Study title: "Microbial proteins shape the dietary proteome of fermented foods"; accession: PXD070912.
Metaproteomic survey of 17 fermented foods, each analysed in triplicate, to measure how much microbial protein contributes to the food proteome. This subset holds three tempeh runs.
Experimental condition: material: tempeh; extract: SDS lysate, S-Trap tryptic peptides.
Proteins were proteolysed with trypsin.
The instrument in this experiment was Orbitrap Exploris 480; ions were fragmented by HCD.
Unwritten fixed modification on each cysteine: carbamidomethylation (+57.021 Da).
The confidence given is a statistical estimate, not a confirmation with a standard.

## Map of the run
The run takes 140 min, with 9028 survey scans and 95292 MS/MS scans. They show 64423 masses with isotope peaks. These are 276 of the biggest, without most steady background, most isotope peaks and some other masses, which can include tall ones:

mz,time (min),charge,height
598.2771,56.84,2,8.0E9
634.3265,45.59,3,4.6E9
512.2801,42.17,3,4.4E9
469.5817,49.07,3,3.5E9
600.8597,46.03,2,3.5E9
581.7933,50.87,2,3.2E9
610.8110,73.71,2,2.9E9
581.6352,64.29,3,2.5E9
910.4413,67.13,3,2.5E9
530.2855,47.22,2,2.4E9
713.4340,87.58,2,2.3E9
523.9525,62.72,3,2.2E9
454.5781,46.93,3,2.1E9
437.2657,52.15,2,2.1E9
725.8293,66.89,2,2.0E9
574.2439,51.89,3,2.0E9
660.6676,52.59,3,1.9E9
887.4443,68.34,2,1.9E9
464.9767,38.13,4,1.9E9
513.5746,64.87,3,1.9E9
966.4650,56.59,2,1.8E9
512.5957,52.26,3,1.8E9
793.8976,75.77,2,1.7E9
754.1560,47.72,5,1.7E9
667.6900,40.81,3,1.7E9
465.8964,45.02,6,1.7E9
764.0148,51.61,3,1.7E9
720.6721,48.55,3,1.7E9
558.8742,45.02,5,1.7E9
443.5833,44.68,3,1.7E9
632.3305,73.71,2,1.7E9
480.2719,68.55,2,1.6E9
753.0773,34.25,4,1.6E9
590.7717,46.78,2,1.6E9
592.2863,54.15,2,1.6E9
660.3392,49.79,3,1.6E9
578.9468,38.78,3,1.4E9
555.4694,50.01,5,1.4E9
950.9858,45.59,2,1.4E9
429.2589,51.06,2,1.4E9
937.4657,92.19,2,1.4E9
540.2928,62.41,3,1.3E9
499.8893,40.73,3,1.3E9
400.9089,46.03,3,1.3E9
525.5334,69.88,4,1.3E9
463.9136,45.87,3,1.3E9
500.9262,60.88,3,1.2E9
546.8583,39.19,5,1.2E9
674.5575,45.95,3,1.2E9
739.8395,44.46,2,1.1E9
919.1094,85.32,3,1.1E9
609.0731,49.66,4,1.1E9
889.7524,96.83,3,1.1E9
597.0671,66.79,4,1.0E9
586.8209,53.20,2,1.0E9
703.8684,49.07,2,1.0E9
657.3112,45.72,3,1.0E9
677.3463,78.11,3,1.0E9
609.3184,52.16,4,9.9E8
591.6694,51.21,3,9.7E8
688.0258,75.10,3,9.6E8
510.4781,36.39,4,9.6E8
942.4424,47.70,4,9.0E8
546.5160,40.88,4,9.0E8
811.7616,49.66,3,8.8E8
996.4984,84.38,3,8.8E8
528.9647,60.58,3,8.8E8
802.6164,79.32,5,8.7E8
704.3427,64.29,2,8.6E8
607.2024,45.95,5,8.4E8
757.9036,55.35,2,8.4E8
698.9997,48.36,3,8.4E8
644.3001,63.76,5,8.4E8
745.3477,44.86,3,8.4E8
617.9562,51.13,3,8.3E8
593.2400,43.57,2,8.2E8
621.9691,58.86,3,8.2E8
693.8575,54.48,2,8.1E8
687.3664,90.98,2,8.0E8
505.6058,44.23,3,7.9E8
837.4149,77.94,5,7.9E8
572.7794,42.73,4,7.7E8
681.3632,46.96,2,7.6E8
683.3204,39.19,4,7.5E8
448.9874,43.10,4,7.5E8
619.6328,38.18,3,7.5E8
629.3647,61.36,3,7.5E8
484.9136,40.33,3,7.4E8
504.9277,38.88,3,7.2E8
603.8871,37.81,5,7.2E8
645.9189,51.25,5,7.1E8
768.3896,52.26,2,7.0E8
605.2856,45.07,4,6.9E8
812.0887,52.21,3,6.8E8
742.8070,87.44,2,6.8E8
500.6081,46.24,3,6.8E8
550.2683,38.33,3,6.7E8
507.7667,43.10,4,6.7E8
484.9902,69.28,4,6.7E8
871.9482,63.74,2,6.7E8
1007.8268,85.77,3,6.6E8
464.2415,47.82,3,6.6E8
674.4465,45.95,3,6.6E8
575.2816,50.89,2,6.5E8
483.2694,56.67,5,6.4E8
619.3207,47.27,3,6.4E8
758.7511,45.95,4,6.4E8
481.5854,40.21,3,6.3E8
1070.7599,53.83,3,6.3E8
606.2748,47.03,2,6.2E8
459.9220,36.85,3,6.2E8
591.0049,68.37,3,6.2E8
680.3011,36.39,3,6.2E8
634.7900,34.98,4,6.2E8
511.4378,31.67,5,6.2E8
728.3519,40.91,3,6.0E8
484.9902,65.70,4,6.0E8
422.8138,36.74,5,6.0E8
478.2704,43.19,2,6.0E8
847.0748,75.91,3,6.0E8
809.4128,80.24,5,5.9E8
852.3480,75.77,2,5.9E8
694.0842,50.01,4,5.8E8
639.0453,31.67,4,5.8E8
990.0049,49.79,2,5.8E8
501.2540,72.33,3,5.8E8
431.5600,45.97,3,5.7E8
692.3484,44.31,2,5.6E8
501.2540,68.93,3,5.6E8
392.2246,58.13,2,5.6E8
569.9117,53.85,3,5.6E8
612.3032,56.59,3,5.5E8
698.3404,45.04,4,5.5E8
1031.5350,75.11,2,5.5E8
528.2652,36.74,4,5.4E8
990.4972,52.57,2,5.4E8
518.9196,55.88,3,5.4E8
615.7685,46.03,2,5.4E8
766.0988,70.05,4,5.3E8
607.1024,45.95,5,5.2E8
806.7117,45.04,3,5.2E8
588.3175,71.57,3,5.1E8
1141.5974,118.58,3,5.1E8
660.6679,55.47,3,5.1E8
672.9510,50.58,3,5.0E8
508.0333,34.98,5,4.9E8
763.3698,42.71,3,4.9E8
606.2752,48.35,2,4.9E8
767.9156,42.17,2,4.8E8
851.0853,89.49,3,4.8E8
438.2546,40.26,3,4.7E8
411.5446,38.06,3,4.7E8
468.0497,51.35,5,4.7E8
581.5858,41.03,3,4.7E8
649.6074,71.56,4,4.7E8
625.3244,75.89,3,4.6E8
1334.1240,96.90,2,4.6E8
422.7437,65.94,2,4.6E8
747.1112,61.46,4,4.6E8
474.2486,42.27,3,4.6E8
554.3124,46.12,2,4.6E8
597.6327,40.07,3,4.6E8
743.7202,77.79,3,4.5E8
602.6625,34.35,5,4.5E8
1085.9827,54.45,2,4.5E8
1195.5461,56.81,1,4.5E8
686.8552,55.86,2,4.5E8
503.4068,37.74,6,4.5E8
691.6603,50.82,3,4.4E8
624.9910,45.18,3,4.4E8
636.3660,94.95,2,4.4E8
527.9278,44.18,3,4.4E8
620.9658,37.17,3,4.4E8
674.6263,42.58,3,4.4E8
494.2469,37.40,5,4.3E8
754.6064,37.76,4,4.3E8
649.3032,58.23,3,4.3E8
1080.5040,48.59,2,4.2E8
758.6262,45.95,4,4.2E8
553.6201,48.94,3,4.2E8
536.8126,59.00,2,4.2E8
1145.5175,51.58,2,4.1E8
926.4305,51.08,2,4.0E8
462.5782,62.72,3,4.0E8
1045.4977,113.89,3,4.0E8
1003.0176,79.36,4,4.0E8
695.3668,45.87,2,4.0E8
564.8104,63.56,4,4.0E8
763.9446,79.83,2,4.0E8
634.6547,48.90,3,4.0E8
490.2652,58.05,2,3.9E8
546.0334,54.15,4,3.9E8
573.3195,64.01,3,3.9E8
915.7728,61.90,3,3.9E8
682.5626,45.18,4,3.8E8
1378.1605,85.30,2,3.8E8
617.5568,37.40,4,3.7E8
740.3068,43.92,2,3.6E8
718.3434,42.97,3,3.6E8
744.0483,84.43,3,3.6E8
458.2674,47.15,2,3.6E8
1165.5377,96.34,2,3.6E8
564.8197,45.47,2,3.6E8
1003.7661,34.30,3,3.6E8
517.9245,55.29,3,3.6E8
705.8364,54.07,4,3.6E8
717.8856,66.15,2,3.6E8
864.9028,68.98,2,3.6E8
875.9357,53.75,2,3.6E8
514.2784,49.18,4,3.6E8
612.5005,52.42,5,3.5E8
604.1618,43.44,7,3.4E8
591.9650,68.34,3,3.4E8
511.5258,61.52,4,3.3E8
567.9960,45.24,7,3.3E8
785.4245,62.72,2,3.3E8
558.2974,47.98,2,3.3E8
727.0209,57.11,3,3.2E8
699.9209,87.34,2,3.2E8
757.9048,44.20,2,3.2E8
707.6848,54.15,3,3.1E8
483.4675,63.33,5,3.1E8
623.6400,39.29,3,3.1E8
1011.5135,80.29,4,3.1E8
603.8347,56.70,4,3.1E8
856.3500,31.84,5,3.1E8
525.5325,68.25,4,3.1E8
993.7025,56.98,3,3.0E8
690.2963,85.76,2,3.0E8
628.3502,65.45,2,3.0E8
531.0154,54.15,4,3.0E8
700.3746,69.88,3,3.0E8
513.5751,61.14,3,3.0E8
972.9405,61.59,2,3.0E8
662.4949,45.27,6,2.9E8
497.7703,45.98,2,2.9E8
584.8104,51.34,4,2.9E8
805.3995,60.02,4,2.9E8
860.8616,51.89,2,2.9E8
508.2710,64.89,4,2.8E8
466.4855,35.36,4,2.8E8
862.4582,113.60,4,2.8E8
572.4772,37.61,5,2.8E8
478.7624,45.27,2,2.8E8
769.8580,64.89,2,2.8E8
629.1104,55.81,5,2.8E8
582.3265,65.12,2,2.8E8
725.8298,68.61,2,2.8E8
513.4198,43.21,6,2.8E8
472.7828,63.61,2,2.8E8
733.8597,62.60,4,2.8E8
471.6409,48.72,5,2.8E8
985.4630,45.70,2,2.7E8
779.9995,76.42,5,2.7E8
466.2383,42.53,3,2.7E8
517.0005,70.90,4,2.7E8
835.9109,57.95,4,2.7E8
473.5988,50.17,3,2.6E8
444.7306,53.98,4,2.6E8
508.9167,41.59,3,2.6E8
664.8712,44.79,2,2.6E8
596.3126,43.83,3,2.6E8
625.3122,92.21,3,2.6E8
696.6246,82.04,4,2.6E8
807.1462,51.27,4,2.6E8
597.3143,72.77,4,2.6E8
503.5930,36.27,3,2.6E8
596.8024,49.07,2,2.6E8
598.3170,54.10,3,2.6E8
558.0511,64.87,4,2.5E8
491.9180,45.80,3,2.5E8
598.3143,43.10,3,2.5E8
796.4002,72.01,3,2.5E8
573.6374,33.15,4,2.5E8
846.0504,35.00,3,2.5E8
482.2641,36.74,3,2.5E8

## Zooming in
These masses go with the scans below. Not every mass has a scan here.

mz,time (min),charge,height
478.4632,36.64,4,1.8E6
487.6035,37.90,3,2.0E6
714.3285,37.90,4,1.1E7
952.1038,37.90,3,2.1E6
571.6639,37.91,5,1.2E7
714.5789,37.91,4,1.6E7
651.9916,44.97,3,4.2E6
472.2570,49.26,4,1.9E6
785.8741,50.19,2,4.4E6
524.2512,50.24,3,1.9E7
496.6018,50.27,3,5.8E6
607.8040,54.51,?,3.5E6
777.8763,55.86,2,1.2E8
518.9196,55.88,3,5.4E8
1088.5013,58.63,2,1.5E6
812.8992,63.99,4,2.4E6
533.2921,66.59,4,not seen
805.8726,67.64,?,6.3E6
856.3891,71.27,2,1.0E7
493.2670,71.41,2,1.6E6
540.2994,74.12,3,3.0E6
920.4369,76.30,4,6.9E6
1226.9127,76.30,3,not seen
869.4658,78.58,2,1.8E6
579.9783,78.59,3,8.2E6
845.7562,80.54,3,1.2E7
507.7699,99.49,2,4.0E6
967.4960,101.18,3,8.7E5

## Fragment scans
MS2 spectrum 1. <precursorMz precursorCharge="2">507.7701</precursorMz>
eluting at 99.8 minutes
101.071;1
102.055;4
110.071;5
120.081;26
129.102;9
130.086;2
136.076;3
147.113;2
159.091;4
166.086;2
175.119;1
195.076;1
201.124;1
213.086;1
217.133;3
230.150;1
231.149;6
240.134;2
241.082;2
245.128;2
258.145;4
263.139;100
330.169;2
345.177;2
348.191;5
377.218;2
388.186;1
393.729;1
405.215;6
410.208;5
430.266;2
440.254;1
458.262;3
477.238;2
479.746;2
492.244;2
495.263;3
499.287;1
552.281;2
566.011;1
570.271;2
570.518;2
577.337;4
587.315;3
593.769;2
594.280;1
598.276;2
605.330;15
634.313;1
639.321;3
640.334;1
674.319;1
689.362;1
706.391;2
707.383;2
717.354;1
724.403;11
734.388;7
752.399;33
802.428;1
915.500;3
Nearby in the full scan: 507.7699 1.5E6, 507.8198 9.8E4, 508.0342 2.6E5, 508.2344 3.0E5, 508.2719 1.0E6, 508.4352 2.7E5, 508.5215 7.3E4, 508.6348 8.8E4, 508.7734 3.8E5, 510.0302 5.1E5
Labelled peaks: E immonium = 102.055, F immonium = 120.081, y1 = 166.086, SL internal = 201.124, a2 = 230.150, b2-H2O = 240.134, y2-H2O = 245.128, b2 = 258.145, y2 = 263.139, b3 = 345.177, SLF internal = 348.191, y3 = 410.208, a4 = 430.266, b4-H2O = 440.254, b4 = 458.262, ESLF internal = 477.238, SLFF internal = 495.263, a5 = 577.337, b5-H2O = 587.315, b5 = 605.330, a6 = 724.403, b6-H2O = 734.388, b6 = 752.399
Likeliest peptide: KESLFFPF
Confidence in the match: secure, 99%

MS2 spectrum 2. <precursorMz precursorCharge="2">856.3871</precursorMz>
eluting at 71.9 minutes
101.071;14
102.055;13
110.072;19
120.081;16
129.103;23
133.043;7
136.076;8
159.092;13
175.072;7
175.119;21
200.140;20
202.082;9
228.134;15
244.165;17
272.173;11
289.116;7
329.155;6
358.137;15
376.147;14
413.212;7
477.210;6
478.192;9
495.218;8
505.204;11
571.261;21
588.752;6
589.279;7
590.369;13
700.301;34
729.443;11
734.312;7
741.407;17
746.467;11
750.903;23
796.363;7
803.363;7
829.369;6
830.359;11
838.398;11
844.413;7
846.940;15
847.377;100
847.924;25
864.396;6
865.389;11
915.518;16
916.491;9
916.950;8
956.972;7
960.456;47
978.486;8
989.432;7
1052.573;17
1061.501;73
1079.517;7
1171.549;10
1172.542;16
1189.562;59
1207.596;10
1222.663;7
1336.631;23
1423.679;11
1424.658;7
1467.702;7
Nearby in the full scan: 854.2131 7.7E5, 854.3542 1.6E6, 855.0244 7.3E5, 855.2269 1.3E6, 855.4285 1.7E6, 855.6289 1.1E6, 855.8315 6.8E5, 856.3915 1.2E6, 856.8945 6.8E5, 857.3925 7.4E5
Labelled peaks: nothing assigned
Likeliest peptide: unidentified

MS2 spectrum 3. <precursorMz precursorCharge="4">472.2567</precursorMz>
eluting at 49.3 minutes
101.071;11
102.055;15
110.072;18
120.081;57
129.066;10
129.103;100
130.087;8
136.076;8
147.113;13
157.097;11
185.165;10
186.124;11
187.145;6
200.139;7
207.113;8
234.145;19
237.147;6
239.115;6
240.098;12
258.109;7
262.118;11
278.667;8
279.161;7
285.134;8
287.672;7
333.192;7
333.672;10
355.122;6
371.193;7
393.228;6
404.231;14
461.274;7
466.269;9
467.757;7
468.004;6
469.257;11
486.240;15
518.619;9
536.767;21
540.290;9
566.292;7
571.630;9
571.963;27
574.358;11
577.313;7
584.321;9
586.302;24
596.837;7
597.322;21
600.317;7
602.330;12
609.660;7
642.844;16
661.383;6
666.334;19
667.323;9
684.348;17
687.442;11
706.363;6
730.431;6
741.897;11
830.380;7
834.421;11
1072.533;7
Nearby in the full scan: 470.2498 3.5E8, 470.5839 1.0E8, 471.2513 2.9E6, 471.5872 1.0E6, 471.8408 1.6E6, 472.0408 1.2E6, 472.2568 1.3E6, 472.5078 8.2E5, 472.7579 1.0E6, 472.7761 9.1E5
Labelled peaks: a2 = 101.071, E immonium = 102.055, H immonium = 110.072, b3-H2O²⁺ = 120.081, b2 = 129.066, y1-H2O = 129.103, y1-NH3 = 130.087, y1 = 147.113, y2 = 234.145, GKF internal = 333.192, b4 = 404.231, parent-H2O⁴⁺ = 467.757, parent-NH3⁴⁺ = 468.004, y8²⁺ = 486.240, y9²⁺ = 536.767, y5 = 577.313, b6-H2O = 584.321, y10²⁺ = 586.302, b6 = 602.330, y11²⁺ = 642.844, y6 = 706.363, y13²⁺ = 741.897, y7 = 834.421, y9 = 1072.533
Likeliest peptide: AGKFPTLVTHQETLESK
Confidence in the match: secure, 99%

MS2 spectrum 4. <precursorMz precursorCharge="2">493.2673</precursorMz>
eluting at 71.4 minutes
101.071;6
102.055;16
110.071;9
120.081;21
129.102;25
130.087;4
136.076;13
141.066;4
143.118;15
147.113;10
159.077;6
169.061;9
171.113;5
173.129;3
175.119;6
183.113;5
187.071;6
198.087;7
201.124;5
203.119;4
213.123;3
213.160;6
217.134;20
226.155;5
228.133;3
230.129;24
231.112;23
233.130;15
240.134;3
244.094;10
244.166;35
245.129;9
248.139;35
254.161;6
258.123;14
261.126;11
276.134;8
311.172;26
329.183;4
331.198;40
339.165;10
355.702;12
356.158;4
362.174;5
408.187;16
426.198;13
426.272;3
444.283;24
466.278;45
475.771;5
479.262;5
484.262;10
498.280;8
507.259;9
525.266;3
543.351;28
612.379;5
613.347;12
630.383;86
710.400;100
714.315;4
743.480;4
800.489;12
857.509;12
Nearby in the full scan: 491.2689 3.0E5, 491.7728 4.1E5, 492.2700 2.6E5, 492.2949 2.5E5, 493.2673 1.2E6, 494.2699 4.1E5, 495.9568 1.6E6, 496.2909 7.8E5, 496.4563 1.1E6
Labelled peaks: a1 = 101.071, F immonium = 120.081, y2 = 213.123, a2 = 248.139, b2-H2O = 258.123, b2 = 276.134, y6²⁺ = 355.702, b3-NH3 = 356.158, y4 = 466.278, parent-H2O²⁺ = 484.262, PFPR internal = 498.280, y5 = 613.347, y6 = 710.400
Likeliest peptide: QFPFPRPP
Confidence in the match: probable, 90%

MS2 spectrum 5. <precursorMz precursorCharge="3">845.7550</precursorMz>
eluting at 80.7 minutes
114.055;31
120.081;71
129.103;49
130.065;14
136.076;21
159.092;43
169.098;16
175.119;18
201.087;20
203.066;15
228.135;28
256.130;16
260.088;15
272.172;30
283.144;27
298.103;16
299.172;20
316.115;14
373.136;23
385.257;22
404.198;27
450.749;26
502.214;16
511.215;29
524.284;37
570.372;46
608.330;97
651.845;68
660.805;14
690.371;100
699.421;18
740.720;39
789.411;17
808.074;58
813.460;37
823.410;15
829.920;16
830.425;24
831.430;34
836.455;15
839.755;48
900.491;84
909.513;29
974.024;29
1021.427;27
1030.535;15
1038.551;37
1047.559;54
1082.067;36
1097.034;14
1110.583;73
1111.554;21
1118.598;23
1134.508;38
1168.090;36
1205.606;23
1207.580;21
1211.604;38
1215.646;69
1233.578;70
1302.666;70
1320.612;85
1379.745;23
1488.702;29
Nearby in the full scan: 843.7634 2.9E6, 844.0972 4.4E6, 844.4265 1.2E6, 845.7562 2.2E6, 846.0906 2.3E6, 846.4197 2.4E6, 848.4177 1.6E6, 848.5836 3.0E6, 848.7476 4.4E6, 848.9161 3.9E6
Labelled peaks: b1 = 114.055, F immonium = 120.081, PA internal = 169.098, y1 = 175.119, b2 = 201.087, SD internal = 203.066, SPA internal = 256.130, SDG internal = 260.088, y2 = 272.172, b3-H2O = 298.103, b3 = 316.115, b4 = 373.136, y3 = 385.257, y8²⁺ = 450.749, b9-H2O²⁺ = 502.214, b9²⁺ = 511.215, y9²⁺ = 524.284, y5 = 570.372, y11²⁺ = 608.330, y12²⁺ = 651.845, b12²⁺ = 660.805, y6 = 699.421, y20³⁺ = 740.720, y22³⁺ = 808.074, y7 = 813.460, parent-H2O³⁺ = 839.755, y8 = 900.491, y16²⁺ = 909.513, y17²⁺ = 974.024, b9 = 1021.427, y9-NH3 = 1030.535, y18²⁺ = 1038.551, y9 = 1047.559, y19²⁺ = 1082.067, y20²⁺ = 1110.583, y10 = 1118.598, b10 = 1134.508, y21²⁺ = 1168.090, y22²⁺ = 1211.604, y11 = 1215.646, b11 = 1233.578, b12 = 1320.612, b14 = 1488.702
Likeliest peptide: (ac)-ASDGSEEFRLVSPAFSNEGKLPR
Confidence in the match: secure, 99%

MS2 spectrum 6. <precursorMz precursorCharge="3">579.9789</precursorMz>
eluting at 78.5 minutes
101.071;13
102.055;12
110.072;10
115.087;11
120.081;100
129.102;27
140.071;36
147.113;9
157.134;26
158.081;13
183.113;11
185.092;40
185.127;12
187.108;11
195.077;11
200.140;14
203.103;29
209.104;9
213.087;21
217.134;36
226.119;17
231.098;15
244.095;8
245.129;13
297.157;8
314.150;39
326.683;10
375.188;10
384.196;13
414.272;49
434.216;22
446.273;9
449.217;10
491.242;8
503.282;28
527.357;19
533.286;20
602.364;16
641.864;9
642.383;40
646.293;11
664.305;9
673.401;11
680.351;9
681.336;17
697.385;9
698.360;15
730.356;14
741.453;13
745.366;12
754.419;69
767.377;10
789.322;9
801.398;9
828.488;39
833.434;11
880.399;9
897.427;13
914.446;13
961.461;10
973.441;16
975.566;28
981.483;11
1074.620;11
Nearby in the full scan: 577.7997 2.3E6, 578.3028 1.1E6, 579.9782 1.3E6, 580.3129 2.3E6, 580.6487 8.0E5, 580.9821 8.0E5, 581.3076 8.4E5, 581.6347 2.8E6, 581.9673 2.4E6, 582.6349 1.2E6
Labelled peaks: Q immonium = 101.071, a1 = 102.055, H immonium = 110.072, F immonium = 120.081, y1-H2O = 129.102, y1 = 147.113, SV internal = 187.108, a2 = 203.103, AH internal = 209.104, b2-H2O = 213.087, PQ internal = 226.119, b2 = 231.098, PQA internal = 297.157, y4 = 414.272, PQAH internal = 434.216, y14³⁺ = 503.282, y5 = 527.357, PQAHV internal = 533.286, y12²⁺ = 641.864, y6 = 642.383, b6-H2O = 646.293, b6 = 664.305, PQAHVF internal = 680.351, y13-NH3²⁺ = 697.385, y7 = 741.453, b7-H2O = 745.366, y14²⁺ = 754.419, y8 = 828.488, y9 = 975.566, y10 = 1074.620
Likeliest peptide: ETPQAHVFSVDLPGLK
Confidence in the match: secure, 99%

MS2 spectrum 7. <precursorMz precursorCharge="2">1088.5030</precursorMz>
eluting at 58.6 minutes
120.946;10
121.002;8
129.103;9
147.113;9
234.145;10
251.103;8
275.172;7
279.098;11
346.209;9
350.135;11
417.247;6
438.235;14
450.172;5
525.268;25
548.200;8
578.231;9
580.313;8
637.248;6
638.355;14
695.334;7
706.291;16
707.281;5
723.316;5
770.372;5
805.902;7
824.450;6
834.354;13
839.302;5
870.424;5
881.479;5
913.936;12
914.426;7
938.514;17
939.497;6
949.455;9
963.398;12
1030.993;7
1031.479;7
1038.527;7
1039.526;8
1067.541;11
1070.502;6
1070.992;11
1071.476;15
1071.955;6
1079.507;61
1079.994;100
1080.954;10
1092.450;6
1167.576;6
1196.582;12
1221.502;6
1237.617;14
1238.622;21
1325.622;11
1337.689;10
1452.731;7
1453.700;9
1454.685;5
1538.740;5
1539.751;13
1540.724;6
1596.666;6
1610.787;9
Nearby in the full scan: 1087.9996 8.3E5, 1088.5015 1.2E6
Labelled peaks: y1-H2O = 129.103, y1 = 147.113, a2 = 251.103, y2 = 275.172, b2 = 279.098, y3 = 346.209, b3 = 350.135, y4 = 417.247, b5-H2O = 548.200, y5 = 580.313, b6 = 637.248, y6 = 695.334, b8 = 839.302, y9 = 1038.527, y9 isotope = 1039.526, y11 = 1237.617, y11 isotope = 1238.622, y14 = 1538.740, y14 isotope = 1539.751
Likeliest peptide: DYASEASDVAQNTKDYAAQK picked at isotope +1
Confidence in the match: probable, 90%

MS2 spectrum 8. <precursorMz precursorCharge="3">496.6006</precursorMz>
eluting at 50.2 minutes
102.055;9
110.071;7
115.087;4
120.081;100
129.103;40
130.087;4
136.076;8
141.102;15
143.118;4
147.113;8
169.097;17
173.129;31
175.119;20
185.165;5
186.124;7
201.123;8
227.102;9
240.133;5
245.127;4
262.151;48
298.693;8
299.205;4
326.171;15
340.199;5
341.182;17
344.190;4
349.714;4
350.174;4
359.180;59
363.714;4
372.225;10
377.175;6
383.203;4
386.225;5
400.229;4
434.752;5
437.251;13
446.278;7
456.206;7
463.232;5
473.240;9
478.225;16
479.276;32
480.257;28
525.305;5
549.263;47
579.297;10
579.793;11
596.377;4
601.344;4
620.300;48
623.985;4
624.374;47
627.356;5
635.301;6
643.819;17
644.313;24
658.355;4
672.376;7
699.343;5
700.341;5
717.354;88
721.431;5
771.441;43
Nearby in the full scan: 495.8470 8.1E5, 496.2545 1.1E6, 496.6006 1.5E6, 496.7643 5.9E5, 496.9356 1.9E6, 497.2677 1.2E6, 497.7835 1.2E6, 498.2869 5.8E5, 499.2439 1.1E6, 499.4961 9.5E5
Labelled peaks: E immonium = 102.055, F immonium = 120.081, b3-H2O²⁺ = 141.102, a2 = 143.118, PA internal = 169.097, y1 = 175.119, GK internal = 186.124, PE internal = 227.102, PAA internal = 240.133, y2-NH3 = 245.127, y2 = 262.151, b3 = 299.205, PEV internal = 326.171, PAAT internal = 341.182, y7-H2O²⁺ = 350.174, y7²⁺ = 359.180, y3 = 377.175, b7²⁺ = 386.225, b8²⁺ = 434.752, PAATD internal = 456.206, y9-H2O²⁺ = 473.240, y4 = 478.225, b5 = 525.305, y5 = 549.263, a6 = 596.377, y6 = 620.300, b6 = 624.374, y7-H2O = 699.343, y7 = 717.354, b7 = 771.441
Likeliest peptide: LGKPEVFPAATDSR
Confidence in the match: secure, 99%

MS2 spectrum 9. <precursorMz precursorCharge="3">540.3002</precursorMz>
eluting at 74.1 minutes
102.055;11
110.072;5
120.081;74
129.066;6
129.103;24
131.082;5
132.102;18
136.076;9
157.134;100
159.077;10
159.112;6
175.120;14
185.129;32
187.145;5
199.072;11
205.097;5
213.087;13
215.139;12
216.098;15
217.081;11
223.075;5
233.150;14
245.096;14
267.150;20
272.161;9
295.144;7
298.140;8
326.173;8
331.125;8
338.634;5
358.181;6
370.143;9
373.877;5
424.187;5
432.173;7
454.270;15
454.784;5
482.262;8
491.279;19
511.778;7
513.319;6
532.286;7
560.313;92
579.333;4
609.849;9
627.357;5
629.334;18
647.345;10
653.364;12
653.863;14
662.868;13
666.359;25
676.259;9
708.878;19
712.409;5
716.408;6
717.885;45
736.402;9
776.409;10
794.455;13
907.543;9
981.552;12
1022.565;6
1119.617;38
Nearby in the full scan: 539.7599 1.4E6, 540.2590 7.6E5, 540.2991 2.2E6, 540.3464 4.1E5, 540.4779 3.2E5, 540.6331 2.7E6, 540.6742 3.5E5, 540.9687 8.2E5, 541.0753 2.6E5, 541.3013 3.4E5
Labelled peaks: E immonium = 102.055, GA internal = 129.066, Y immonium = 136.076, a2 = 157.134, y1 = 175.120, b2 = 185.129, ES-H2O internal = 199.072, PD internal = 213.087, ES internal = 217.081, PDL internal = 326.173, y8²⁺ = 454.270, b5-H2O = 482.262, y10²⁺ = 560.313, y11²⁺ = 609.849, y12²⁺ = 653.364, y12²⁺ isotope = 653.863, y6 = 666.359, y13-H2O²⁺ = 708.878, y13²⁺ = 717.885, y7 = 794.455, y8 = 907.543, y9 = 1022.565, y10 = 1119.617
Likeliest peptide: AIESVPDLKSYLGAR
Confidence in the match: secure, 99%

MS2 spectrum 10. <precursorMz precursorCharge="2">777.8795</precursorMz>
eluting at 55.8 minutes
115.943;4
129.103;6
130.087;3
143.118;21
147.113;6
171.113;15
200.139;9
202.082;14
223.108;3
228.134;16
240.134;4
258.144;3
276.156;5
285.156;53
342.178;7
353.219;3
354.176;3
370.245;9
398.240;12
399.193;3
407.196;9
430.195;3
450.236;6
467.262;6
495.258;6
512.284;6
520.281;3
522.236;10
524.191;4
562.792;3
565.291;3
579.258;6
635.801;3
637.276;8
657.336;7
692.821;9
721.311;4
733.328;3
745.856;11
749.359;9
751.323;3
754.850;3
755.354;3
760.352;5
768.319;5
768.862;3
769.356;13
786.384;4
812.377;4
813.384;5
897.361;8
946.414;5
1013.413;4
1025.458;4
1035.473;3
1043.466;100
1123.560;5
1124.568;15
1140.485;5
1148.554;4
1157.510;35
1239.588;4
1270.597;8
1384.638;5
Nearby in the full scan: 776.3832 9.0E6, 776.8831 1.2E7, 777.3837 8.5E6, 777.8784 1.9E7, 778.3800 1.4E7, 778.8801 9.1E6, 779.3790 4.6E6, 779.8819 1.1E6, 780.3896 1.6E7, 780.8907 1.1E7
Labelled peaks: y1-H2O = 129.103, y1-NH3 = 130.087, a2 = 143.118, y1 = 147.113, b2 = 171.113, IN-CO internal = 200.139, IN internal = 228.134, y2-H2O = 258.144, y2 = 276.156, b3 = 285.156, NLN internal = 342.178, a4 = 370.245, b4 = 398.240, y3 = 407.196, b5-NH3 = 495.258, b5 = 512.284, y4 = 520.281, y8²⁺ = 522.236, PCEH internal = 524.191, y9²⁺ = 579.258, y10²⁺ = 635.801, PCEHI internal = 637.276, y5 = 657.336, y11²⁺ = 692.821, y12²⁺ = 749.359, PCEHIM internal = 768.319, parent-H2O²⁺ = 768.862, y6 = 786.384, y7 = 946.414, y8-H2O = 1025.458, b9 = 1035.473, y8 = 1043.466, y9-NH3 = 1140.485, b10 = 1148.554, y9 = 1157.510, y10 = 1270.597, y11 = 1384.638
Likeliest peptide: GINLNPCEHIMEK
Confidence in the match: secure, 99%

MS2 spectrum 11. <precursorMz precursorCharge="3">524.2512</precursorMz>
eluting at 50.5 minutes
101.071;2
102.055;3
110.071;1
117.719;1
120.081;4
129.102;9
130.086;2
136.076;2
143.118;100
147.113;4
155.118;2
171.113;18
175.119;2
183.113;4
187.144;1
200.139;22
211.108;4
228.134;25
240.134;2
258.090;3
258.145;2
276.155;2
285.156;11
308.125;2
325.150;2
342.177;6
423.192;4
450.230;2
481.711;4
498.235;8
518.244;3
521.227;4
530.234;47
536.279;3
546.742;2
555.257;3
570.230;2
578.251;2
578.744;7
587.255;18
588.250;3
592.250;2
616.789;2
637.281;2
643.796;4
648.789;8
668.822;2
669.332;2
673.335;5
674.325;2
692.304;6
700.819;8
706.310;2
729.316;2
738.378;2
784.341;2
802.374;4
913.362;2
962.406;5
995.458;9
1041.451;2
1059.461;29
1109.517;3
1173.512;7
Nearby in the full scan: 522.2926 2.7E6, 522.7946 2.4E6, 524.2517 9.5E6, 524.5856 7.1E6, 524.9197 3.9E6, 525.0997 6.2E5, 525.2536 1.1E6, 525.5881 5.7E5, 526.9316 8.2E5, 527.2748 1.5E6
Compared with scan 10, the neutral mass is about 15.99 Da heavier. The peaks in common include that scan's b2, b3, y1 and y2. Moved by the same mass: that scan's y3 to 423.192, y4 to 536.279, y5 to 673.335, y6 to 802.374, y7 to 962.406.
Labelled peaks: E immonium = 102.055, H immonium = 110.071, y1-H2O = 129.102, y1-NH3 = 130.086, a2 = 143.118, y1 = 147.113, b2 = 171.113, IN-CO internal = 200.139, IN internal = 228.134, PC internal = 258.090, y2-H2O = 258.145, y2 = 276.155, b3 = 285.156, NLN internal = 342.177, y3 = 423.192, y7²⁺ = 481.711, y8-CH4SO²⁺ = 498.235, y8-H2O²⁺ = 521.227, y8²⁺ = 530.234, y4 = 536.279, y9-CH4SO²⁺ = 555.257, y9-H2O²⁺ = 578.251, y9-NH3²⁺ = 578.744, y9²⁺ = 587.255, PCEHI internal = 637.281, y10²⁺ = 643.796, y11-CH4SO²⁺ = 668.822, y5 = 673.335, y11-NH3²⁺ = 692.304, y11²⁺ = 700.819, y6-CH4SO = 738.378, y6 = 802.374, y7 = 962.406, y8-CH4SO = 995.458, y8-H2O = 1041.451, y8 = 1059.461, y9 = 1173.512
Likeliest peptide: GINLNPCEHIM(ox)EK
Confidence in the match: secure, 99%

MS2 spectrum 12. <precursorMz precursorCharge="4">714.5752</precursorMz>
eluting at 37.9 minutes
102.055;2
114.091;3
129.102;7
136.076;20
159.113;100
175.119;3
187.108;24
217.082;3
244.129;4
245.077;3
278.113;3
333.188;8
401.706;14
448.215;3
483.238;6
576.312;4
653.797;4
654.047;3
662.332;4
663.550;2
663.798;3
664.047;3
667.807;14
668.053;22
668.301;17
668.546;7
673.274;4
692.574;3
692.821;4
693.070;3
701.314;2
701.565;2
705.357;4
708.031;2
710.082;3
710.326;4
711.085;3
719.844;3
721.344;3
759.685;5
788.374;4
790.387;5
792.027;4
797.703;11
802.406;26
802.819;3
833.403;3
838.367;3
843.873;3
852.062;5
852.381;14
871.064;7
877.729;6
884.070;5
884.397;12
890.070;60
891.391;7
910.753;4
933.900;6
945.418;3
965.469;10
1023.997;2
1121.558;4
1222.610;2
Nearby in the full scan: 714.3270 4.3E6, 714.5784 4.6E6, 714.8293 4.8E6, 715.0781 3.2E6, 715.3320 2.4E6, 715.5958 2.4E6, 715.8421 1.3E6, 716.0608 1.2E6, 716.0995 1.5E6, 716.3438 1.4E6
Labelled peaks: E immonium = 102.055, Y immonium = 136.076, a2 = 159.113, y1 = 175.119, b2 = 187.108, DT internal = 217.082, b3 = 244.129, YN internal = 278.113, y3 = 333.188, y7²⁺ = 401.706, y4 = 448.215, y8²⁺ = 483.238, y5 = 576.312, y12²⁺ = 662.332, y24⁴⁺ = 667.807, y24⁴⁺ isotope = 668.053, y24⁴⁺ 2nd isotope = 668.301, y24⁴⁺ 3rd isotope = 668.546, y25⁴⁺ = 692.574, y25⁴⁺ isotope = 692.821, y25⁴⁺ 2nd isotope = 693.070, y6 = 705.357, y13²⁺ = 719.844, y19³⁺ = 721.344, y20³⁺ = 759.685, y14²⁺ = 788.374, y21³⁺ = 797.703, y7 = 802.406, y22³⁺ = 852.062, y23³⁺ = 871.064, y24³⁺ = 890.070, b18²⁺ = 945.418, y8 = 965.469, y18²⁺ = 1023.997, y10 = 1121.558, y11 = 1222.610
Likeliest peptide: SVGGYNDDTNKQHDTTGVYPEKDTGR picked at isotope +1
Confidence in the match: uncertain, 45%
Other candidates: SVGGYN(deam)DDTNKQHDTTGVYPEKDTGR - outside chance, 35%
The extra dalton could be deamidation or an isotope peak.

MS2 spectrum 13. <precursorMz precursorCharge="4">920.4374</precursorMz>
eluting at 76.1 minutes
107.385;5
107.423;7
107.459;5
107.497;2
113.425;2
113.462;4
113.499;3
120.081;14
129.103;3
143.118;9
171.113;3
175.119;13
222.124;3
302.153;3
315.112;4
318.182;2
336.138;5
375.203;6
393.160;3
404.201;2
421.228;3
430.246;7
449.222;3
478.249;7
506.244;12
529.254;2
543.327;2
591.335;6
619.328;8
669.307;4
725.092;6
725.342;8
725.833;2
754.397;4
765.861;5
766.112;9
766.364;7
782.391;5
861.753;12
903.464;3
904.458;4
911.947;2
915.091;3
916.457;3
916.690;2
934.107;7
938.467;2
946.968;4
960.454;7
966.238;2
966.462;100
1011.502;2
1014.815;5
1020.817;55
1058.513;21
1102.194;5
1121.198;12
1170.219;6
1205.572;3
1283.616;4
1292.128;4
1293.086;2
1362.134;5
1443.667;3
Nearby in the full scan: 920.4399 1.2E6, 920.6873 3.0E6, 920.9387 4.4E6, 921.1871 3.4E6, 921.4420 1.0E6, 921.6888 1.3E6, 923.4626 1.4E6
Labelled peaks: F immonium = 120.081, a2 = 143.118, b2 = 171.113, y1 = 175.119, GMI internal = 302.153, PGC internal = 315.112, b3 = 318.182, FGM internal = 336.138, b4 = 375.203, IFGM internal = 449.222, y8-H2O²⁺ = 478.249, b5 = 506.244, a6 = 591.335, b6 = 619.328, a7 = 754.397, b7 = 782.391, y22³⁺ = 861.753, y23³⁺ = 915.091, y24³⁺ = 934.107, y16-NH3²⁺ = 938.467, y16²⁺ = 946.968, y25³⁺ = 966.462, y17²⁺ = 1011.502, y26³⁺ = 1020.817, y27³⁺ = 1058.513, y28³⁺ = 1102.194, y29³⁺ = 1121.198, y30³⁺ = 1170.219, y22-NH3²⁺ = 1283.616, y22²⁺ = 1292.128
Likeliest peptide: GIFGMIYPGCPSTFEEPQQPQQRGQSSRPQDR
Confidence in the match: probable, 90%

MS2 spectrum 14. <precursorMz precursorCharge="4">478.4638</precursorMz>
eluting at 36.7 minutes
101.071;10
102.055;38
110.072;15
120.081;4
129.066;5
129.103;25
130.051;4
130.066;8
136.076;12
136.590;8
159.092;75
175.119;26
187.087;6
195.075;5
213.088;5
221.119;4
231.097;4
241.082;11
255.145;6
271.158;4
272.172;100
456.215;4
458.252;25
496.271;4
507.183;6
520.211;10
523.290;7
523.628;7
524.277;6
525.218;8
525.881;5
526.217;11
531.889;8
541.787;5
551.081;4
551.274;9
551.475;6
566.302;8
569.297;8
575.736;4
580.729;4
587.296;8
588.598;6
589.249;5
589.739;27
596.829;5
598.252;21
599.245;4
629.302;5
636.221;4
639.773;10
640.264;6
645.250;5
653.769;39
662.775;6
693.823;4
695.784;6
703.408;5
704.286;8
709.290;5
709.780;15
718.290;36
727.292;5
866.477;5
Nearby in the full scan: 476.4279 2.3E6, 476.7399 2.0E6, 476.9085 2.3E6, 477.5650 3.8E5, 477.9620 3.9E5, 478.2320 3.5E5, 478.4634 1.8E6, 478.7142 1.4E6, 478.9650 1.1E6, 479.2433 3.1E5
Labelled peaks: Q immonium = 101.071, a1 = 102.055, H immonium = 110.072, y2²⁺ = 136.590, W immonium = 159.092, y1 = 175.119, y3-NH3²⁺ = 221.119, a2 = 231.097, b2-H2O = 241.082, y2-NH3 = 255.145, y2 = 272.172, y3 = 458.252, b4-H2O = 507.183, b8-H2O²⁺ = 525.218, y4 = 587.296, b9-H2O²⁺ = 589.739, y9²⁺ = 629.302, b5-H2O = 636.221, b10-H2O²⁺ = 653.769, b10²⁺ = 662.775, y10²⁺ = 693.823, b11-H2O²⁺ = 718.290, b11²⁺ = 727.292
Likeliest peptide: EEEHEQREEQEWPR
Confidence in the match: probable, 90%

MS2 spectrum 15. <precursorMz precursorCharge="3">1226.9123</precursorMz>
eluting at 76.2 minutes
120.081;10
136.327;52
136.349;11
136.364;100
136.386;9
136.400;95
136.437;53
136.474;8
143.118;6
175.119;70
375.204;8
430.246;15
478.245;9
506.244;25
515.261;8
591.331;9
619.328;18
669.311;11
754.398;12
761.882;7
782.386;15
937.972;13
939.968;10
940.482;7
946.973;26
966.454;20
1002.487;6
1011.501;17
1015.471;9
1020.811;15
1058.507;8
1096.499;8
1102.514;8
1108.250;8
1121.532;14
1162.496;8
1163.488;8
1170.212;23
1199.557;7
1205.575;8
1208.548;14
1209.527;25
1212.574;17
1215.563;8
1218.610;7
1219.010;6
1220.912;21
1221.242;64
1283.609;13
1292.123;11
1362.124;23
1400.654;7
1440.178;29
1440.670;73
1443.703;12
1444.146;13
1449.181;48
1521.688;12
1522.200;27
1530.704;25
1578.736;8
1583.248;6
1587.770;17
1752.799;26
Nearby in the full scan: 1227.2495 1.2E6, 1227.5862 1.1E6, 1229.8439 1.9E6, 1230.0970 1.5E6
Same neutral mass as scan 13, at another charge and at about the same time. Shared peaks include scan 13's b5, b6, b7, y1, y16²⁺, y17²⁺, y22²⁺ and y30³⁺.
Labelled peaks: F immonium = 120.081, a2 = 143.118, y1 = 175.119, b4 = 375.204, y8-H2O²⁺ = 478.245, b5 = 506.244, y4 = 515.261, a6 = 591.331, b6 = 619.328, a7 = 754.398, y13-NH3²⁺ = 761.882, b7 = 782.386, y16-H2O²⁺ = 937.972, y16²⁺ = 946.973, y17-H2O²⁺ = 1002.487, y17²⁺ = 1011.501, b10 = 1096.499, y30³⁺ = 1170.212, parent-H2O³⁺ = 1220.912, parent-NH3³⁺ = 1221.242, y22-NH3²⁺ = 1283.609, y22²⁺ = 1292.123, y24²⁺ = 1400.654, y25-H2O²⁺ = 1440.178, y25-NH3²⁺ = 1440.670, y25²⁺ = 1449.181, y26-H2O²⁺ = 1521.688, y26-NH3²⁺ = 1522.200, y26²⁺ = 1530.704, y27-NH3²⁺ = 1578.736, b31²⁺ = 1752.799
Likeliest peptide: GIFGMIYPGCPSTFEEPQQPQQRGQSSRPQDR
Confidence in the match: probable, 90%

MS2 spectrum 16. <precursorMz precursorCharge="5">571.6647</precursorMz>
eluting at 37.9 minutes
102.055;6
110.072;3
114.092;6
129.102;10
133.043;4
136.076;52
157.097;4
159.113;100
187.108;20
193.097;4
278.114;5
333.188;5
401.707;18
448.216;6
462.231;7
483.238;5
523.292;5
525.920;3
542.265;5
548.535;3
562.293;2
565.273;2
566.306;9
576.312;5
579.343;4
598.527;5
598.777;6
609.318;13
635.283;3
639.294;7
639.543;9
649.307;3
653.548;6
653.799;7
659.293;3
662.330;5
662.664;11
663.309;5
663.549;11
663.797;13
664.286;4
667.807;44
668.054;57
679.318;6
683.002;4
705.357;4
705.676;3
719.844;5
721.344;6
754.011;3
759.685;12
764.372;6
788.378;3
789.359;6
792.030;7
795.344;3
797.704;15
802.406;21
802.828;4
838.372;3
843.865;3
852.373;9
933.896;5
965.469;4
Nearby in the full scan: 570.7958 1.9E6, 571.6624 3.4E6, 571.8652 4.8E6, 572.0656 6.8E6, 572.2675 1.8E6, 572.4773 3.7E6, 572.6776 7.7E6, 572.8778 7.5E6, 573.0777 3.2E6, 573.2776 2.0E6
Labelled peaks: E immonium = 102.055, H immonium = 110.072, VG-CO internal = 129.102, Y immonium = 136.076, VG internal = 157.097, a2 = 159.113, b2 = 187.108, YN internal = 278.114, y3 = 333.188, y7²⁺ = 401.707, y4 = 448.216, y8²⁺ = 483.238, y14³⁺ = 525.920, y5 = 576.312, y12²⁺ = 662.330, y18³⁺ = 683.002, y6 = 705.357, y13²⁺ = 719.844, y19³⁺ = 721.344, y20³⁺ = 759.685, y14²⁺ = 788.378, y21³⁺ = 797.704, y7 = 802.406, y8 = 965.469
Likeliest peptide: SVGGYNDDTNKQHDTTGVYPEKDTGR
Confidence in the match: secure, 99%

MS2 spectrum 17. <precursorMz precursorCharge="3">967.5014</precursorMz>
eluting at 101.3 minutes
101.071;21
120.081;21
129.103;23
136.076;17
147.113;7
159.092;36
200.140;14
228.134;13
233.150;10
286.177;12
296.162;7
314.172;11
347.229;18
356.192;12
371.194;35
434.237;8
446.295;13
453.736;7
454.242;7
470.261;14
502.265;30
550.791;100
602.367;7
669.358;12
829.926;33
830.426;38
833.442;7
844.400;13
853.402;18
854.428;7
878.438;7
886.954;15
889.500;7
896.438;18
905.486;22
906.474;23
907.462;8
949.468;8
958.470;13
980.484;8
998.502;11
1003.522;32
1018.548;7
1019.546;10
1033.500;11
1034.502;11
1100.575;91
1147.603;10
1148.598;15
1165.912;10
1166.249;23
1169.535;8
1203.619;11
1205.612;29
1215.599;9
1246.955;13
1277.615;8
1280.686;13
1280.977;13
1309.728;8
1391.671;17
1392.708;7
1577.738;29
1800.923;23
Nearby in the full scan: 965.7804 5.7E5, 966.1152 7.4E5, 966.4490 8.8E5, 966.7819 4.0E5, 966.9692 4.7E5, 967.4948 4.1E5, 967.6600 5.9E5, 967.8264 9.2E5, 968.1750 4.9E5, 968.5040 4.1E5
Labelled peaks: Q immonium = 101.071, F immonium = 120.081, a3 = 286.177, b3-H2O = 296.162, b3 = 314.172, b4 = 371.194, y4 = 434.237, y8²⁺ = 453.736, y8²⁺ isotope = 454.242, b5 = 470.261, y9²⁺ = 502.265, y10²⁺ = 550.791, b7 = 669.358, b9 = 905.486, y8 = 906.474, y19²⁺ = 998.502, y9 = 1003.522, y10 = 1100.575, y11 = 1215.599, b13 = 1309.728, b18 = 1800.923
Likeliest peptide: (ac)-ASLGVQAVHPPPLTSTSDPPPLFDGTTR
Confidence in the match: probable, 90%
Probable second peptide in the scan: NLQGENEEEDSGAIVTVK [z=2] - y1 = 147.113, b2 = 228.134, y3 = 347.229, b3 = 356.192, y4 = 446.295, y9 = 889.500, y10 = 1018.548

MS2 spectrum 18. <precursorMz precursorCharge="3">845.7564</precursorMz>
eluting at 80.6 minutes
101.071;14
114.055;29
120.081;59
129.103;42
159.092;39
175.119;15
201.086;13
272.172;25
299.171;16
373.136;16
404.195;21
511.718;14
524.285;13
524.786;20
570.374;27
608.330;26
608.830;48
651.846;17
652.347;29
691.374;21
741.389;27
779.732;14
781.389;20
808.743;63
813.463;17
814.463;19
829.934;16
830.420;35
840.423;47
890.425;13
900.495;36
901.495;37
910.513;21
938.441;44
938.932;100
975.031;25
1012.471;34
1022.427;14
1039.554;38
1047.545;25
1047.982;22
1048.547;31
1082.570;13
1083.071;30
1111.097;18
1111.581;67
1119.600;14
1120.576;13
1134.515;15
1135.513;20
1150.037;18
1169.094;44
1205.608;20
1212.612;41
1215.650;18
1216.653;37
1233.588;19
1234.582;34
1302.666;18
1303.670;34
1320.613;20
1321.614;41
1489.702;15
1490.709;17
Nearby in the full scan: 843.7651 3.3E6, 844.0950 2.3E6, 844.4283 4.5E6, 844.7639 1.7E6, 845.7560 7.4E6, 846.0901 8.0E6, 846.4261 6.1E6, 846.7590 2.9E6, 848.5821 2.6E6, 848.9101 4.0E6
The same precursor as scan 5 and at about the same time. The peaks in common include scan 5's y2, y5, y7, y8, y9²⁺, y11, y11²⁺ and y12²⁺.
Labelled peaks: b1 = 114.055, F immonium = 120.081, y1 = 175.119, b2 = 201.086, y2 = 272.172, b4 = 373.136, y9²⁺ = 524.285, y5 = 570.374, y11²⁺ = 608.330, y12²⁺ = 651.846, y7 = 813.463, y8 = 900.495, y8 isotope = 901.495, b10 = 1134.515, b10 isotope = 1135.513, y11 = 1215.650, b11 = 1233.588, b12 = 1320.613
Likeliest peptide: (ac)-ASDGSEEFRLVSPAFSNEGKLPR
Confidence in the match: secure, 99%

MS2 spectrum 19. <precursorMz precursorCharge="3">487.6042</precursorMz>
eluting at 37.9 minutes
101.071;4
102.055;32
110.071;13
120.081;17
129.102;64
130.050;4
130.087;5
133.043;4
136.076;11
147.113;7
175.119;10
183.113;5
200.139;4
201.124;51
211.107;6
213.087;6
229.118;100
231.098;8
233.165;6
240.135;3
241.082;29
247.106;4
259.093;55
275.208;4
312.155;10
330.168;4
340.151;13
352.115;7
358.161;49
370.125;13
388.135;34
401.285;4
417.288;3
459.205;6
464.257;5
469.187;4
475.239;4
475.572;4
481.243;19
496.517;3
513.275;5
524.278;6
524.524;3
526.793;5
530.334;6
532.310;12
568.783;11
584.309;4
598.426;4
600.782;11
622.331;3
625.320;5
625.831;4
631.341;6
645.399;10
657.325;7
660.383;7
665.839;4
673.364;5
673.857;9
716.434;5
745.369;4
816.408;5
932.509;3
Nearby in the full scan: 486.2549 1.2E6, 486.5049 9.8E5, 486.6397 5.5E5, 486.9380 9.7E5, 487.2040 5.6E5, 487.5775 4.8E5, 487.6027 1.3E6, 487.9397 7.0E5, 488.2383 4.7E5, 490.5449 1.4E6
Labelled peaks: E immonium = 102.055, y1-H2O = 129.102, y1-NH3 = 130.087, y1 = 147.113, b2-NH3 = 183.113, b2 = 200.139, y2 = 275.208, b3-NH3 = 312.155, y4 = 417.288, y5 = 532.310, y12-H2O²⁺ = 622.331, y12²⁺ = 631.341, y6 = 645.399, y7 = 716.434, b7 = 745.369, b8 = 816.408, y9 = 932.509
Likeliest peptide: AKETVDTALDAAKK
Confidence in the match: probable, 90%

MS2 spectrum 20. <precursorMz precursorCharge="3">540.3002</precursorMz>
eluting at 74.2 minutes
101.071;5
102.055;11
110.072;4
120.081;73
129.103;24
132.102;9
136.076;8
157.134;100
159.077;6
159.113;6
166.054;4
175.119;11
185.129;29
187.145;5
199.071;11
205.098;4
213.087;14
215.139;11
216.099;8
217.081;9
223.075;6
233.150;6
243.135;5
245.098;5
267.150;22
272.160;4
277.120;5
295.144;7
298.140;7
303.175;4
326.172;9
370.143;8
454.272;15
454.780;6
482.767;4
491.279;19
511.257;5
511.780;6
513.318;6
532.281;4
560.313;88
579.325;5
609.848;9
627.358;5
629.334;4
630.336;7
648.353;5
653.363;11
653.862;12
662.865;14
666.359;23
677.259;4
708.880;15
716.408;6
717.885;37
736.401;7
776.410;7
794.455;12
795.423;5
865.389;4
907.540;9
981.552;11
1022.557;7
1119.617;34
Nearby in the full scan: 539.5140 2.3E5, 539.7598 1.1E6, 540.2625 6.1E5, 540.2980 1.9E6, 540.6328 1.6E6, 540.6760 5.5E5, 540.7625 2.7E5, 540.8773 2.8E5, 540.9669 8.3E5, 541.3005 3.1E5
Same precursor as scan 9 and at about the same time. Shared peaks include that scan's y8, y8²⁺, y9, y10, y10²⁺, y11²⁺, y12²⁺ and y13²⁺.
Labelled peaks: E immonium = 102.055, Y immonium = 136.076, a2 = 157.134, y1 = 175.119, b2 = 185.129, ES-H2O internal = 199.071, PD internal = 213.087, IE-CO internal = 215.139, ES internal = 217.081, IE internal = 243.135, y3 = 303.175, PDL internal = 326.172, y8²⁺ = 454.272, y10²⁺ = 560.313, y5 = 579.325, y11²⁺ = 609.848, y6-H2O = 648.353, y12²⁺ = 653.363, y12²⁺ isotope = 653.862, y6 = 666.359, y13-H2O²⁺ = 708.880, y13²⁺ = 717.885, y7 = 794.455, y8 = 907.540, y9 = 1022.557, y10 = 1119.617
Likeliest peptide: AIESVPDLKSYLGAR
Confidence in the match: secure, 99%

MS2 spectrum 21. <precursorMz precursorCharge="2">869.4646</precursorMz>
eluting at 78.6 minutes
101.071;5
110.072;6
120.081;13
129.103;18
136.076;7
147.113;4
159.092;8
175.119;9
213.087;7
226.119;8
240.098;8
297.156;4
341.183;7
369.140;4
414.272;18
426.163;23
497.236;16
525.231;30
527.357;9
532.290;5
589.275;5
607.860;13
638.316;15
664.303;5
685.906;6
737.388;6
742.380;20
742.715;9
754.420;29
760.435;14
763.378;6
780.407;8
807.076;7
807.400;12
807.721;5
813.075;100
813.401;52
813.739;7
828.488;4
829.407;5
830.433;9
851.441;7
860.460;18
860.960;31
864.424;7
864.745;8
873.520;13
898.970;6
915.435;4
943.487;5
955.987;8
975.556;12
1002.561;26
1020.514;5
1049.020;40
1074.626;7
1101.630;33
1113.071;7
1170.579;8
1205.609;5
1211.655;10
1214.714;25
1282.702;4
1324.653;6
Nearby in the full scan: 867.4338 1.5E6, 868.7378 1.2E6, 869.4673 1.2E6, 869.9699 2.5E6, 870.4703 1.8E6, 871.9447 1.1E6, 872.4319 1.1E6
Same neutral mass as scan 6, at another charge and at about the same time. Shared peaks include scan 6's b6, y1, y4, y5, y8, y9, y10 and y14²⁺.
Labelled peaks: Q immonium = 101.071, H immonium = 110.072, F immonium = 120.081, y1-H2O = 129.103, y1 = 147.113, b2-H2O = 213.087, PQA internal = 297.156, y4 = 414.272, y5 = 527.357, b6 = 664.303, y14²⁺ = 754.420, b7 = 763.378, y8 = 828.488, parent-H2O²⁺ = 860.460, parent-NH3²⁺ = 860.960, y9 = 975.556, y10 = 1074.626, y12 = 1282.702, b12 = 1324.653
Likeliest peptide: ETPQAHVFSVDLPGLK
Confidence in the match: secure, 99%

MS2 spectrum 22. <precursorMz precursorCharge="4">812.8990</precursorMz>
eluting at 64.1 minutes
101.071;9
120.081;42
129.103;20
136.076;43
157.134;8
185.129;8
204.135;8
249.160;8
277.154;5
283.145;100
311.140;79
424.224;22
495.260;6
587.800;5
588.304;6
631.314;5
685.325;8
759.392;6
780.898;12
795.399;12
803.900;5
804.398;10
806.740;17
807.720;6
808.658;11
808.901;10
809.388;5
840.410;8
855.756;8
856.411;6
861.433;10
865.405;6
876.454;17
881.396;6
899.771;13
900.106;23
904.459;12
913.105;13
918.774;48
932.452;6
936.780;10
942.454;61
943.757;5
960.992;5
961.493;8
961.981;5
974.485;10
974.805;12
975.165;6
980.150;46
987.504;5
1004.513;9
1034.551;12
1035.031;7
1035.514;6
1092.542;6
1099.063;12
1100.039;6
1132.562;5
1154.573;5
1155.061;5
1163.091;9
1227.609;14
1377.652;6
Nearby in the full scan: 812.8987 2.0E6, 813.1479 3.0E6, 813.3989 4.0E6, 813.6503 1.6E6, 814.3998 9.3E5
Labelled peaks: Q immonium = 101.071, F immonium = 120.081, y1-H2O = 129.103, Y immonium = 136.076, LA-CO internal = 157.134, LA internal = 185.129, y2 = 204.135, YL-CO internal = 249.160, YL internal = 277.154, a2 = 283.145, b2 = 311.140, b3 = 424.224, b4 = 495.260, y15²⁺ = 840.410, y22³⁺ = 861.433, y9 = 876.454, y23³⁺ = 899.771, y23³⁺ isotope = 900.106, y16²⁺ = 904.459, y24³⁺ = 918.774, y25³⁺ = 942.454, y17²⁺ = 960.992, y17²⁺ isotope = 961.493, y26³⁺ = 980.150, y10 = 1004.513, y19²⁺ = 1099.063, y11 = 1132.562, y20-NH3²⁺ = 1154.573, y20²⁺ = 1163.091, y21²⁺ = 1227.609, y24²⁺ = 1377.652
Likeliest peptide: FYLAGN(deam)QEQEFLKYQQQQQGGSQSQKGK
Confidence in the match: uncertain, 50%
Other candidates: FYLAGNQEQEFLKYQQQQQGGSQSQKGK picked at isotope +1 - outside chance, 30%; FYLAGNQ(deam)EQEFLKYQQQQQGGSQSQKGK - outside chance, 15%

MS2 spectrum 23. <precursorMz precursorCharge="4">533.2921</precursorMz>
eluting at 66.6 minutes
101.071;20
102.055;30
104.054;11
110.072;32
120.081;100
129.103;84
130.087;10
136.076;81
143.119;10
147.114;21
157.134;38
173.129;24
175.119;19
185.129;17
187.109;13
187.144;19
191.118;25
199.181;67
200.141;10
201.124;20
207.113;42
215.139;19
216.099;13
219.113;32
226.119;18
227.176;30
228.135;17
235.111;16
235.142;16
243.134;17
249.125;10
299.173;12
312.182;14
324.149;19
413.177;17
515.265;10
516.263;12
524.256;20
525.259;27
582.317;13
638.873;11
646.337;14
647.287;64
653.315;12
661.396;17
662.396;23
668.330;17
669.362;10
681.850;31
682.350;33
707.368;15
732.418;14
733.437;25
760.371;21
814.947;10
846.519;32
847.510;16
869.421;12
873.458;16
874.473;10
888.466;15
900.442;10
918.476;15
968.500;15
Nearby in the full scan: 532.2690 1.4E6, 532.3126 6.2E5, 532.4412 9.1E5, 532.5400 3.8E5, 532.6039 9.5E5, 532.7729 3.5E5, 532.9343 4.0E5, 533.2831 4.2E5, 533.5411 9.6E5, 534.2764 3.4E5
Labelled peaks: E immonium = 102.055, H immonium = 110.072, F immonium = 120.081, a2 = 199.181, b2 = 227.176, y6²⁺ = 324.149, y4 = 413.177, y6 = 647.287, y7 = 760.371, y8 = 873.458
Likeliest peptide: ILEFNSKPNTLLLPHHADA
Confidence in the match: probable, 90%

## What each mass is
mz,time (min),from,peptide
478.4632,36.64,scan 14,EEEHEQREEQEWPR
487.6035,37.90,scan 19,AKETVDTALDAAKK
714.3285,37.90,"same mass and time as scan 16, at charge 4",SVGGYNDDTNKQHDTTGVYPEKDTGR
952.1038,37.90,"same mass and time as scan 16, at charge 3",SVGGYNDDTNKQHDTTGVYPEKDTGR
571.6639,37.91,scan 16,SVGGYNDDTNKQHDTTGVYPEKDTGR
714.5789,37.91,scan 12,SVGGYNDDTNKQHDTTGVYPEKDTGR picked at isotope +1 (only a guess)
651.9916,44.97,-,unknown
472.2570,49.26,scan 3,AGKFPTLVTHQETLESK
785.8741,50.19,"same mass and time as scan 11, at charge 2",GINLNPCEHIM(ox)EK
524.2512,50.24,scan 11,GINLNPCEHIM(ox)EK
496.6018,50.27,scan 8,LGKPEVFPAATDSR
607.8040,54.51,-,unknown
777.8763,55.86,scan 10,GINLNPCEHIMEK
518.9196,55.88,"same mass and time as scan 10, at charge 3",GINLNPCEHIMEK
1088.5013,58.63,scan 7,DYASEASDVAQNTKDYAAQK picked at isotope +1
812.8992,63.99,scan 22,FYLAGN(deam)QEQEFLKYQQQQQGGSQSQKGK (modification uncertain)
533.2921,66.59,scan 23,ILEFNSKPNTLLLPHHADA
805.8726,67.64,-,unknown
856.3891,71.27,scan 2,unknown
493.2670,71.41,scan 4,QFPFPRPP
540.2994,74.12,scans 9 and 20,AIESVPDLKSYLGAR
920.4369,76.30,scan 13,GIFGMIYPGCPSTFEEPQQPQQRGQSSRPQDR
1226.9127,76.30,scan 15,GIFGMIYPGCPSTFEEPQQPQQRGQSSRPQDR
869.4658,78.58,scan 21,ETPQAHVFSVDLPGLK
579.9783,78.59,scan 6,ETPQAHVFSVDLPGLK
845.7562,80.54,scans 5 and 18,(ac)-ASDGSEEFRLVSPAFSNEGKLPR
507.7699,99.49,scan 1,KESLFFPF
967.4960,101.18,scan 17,(ac)-ASLGVQAVHPPPLTSTSDPPPLFDGTTR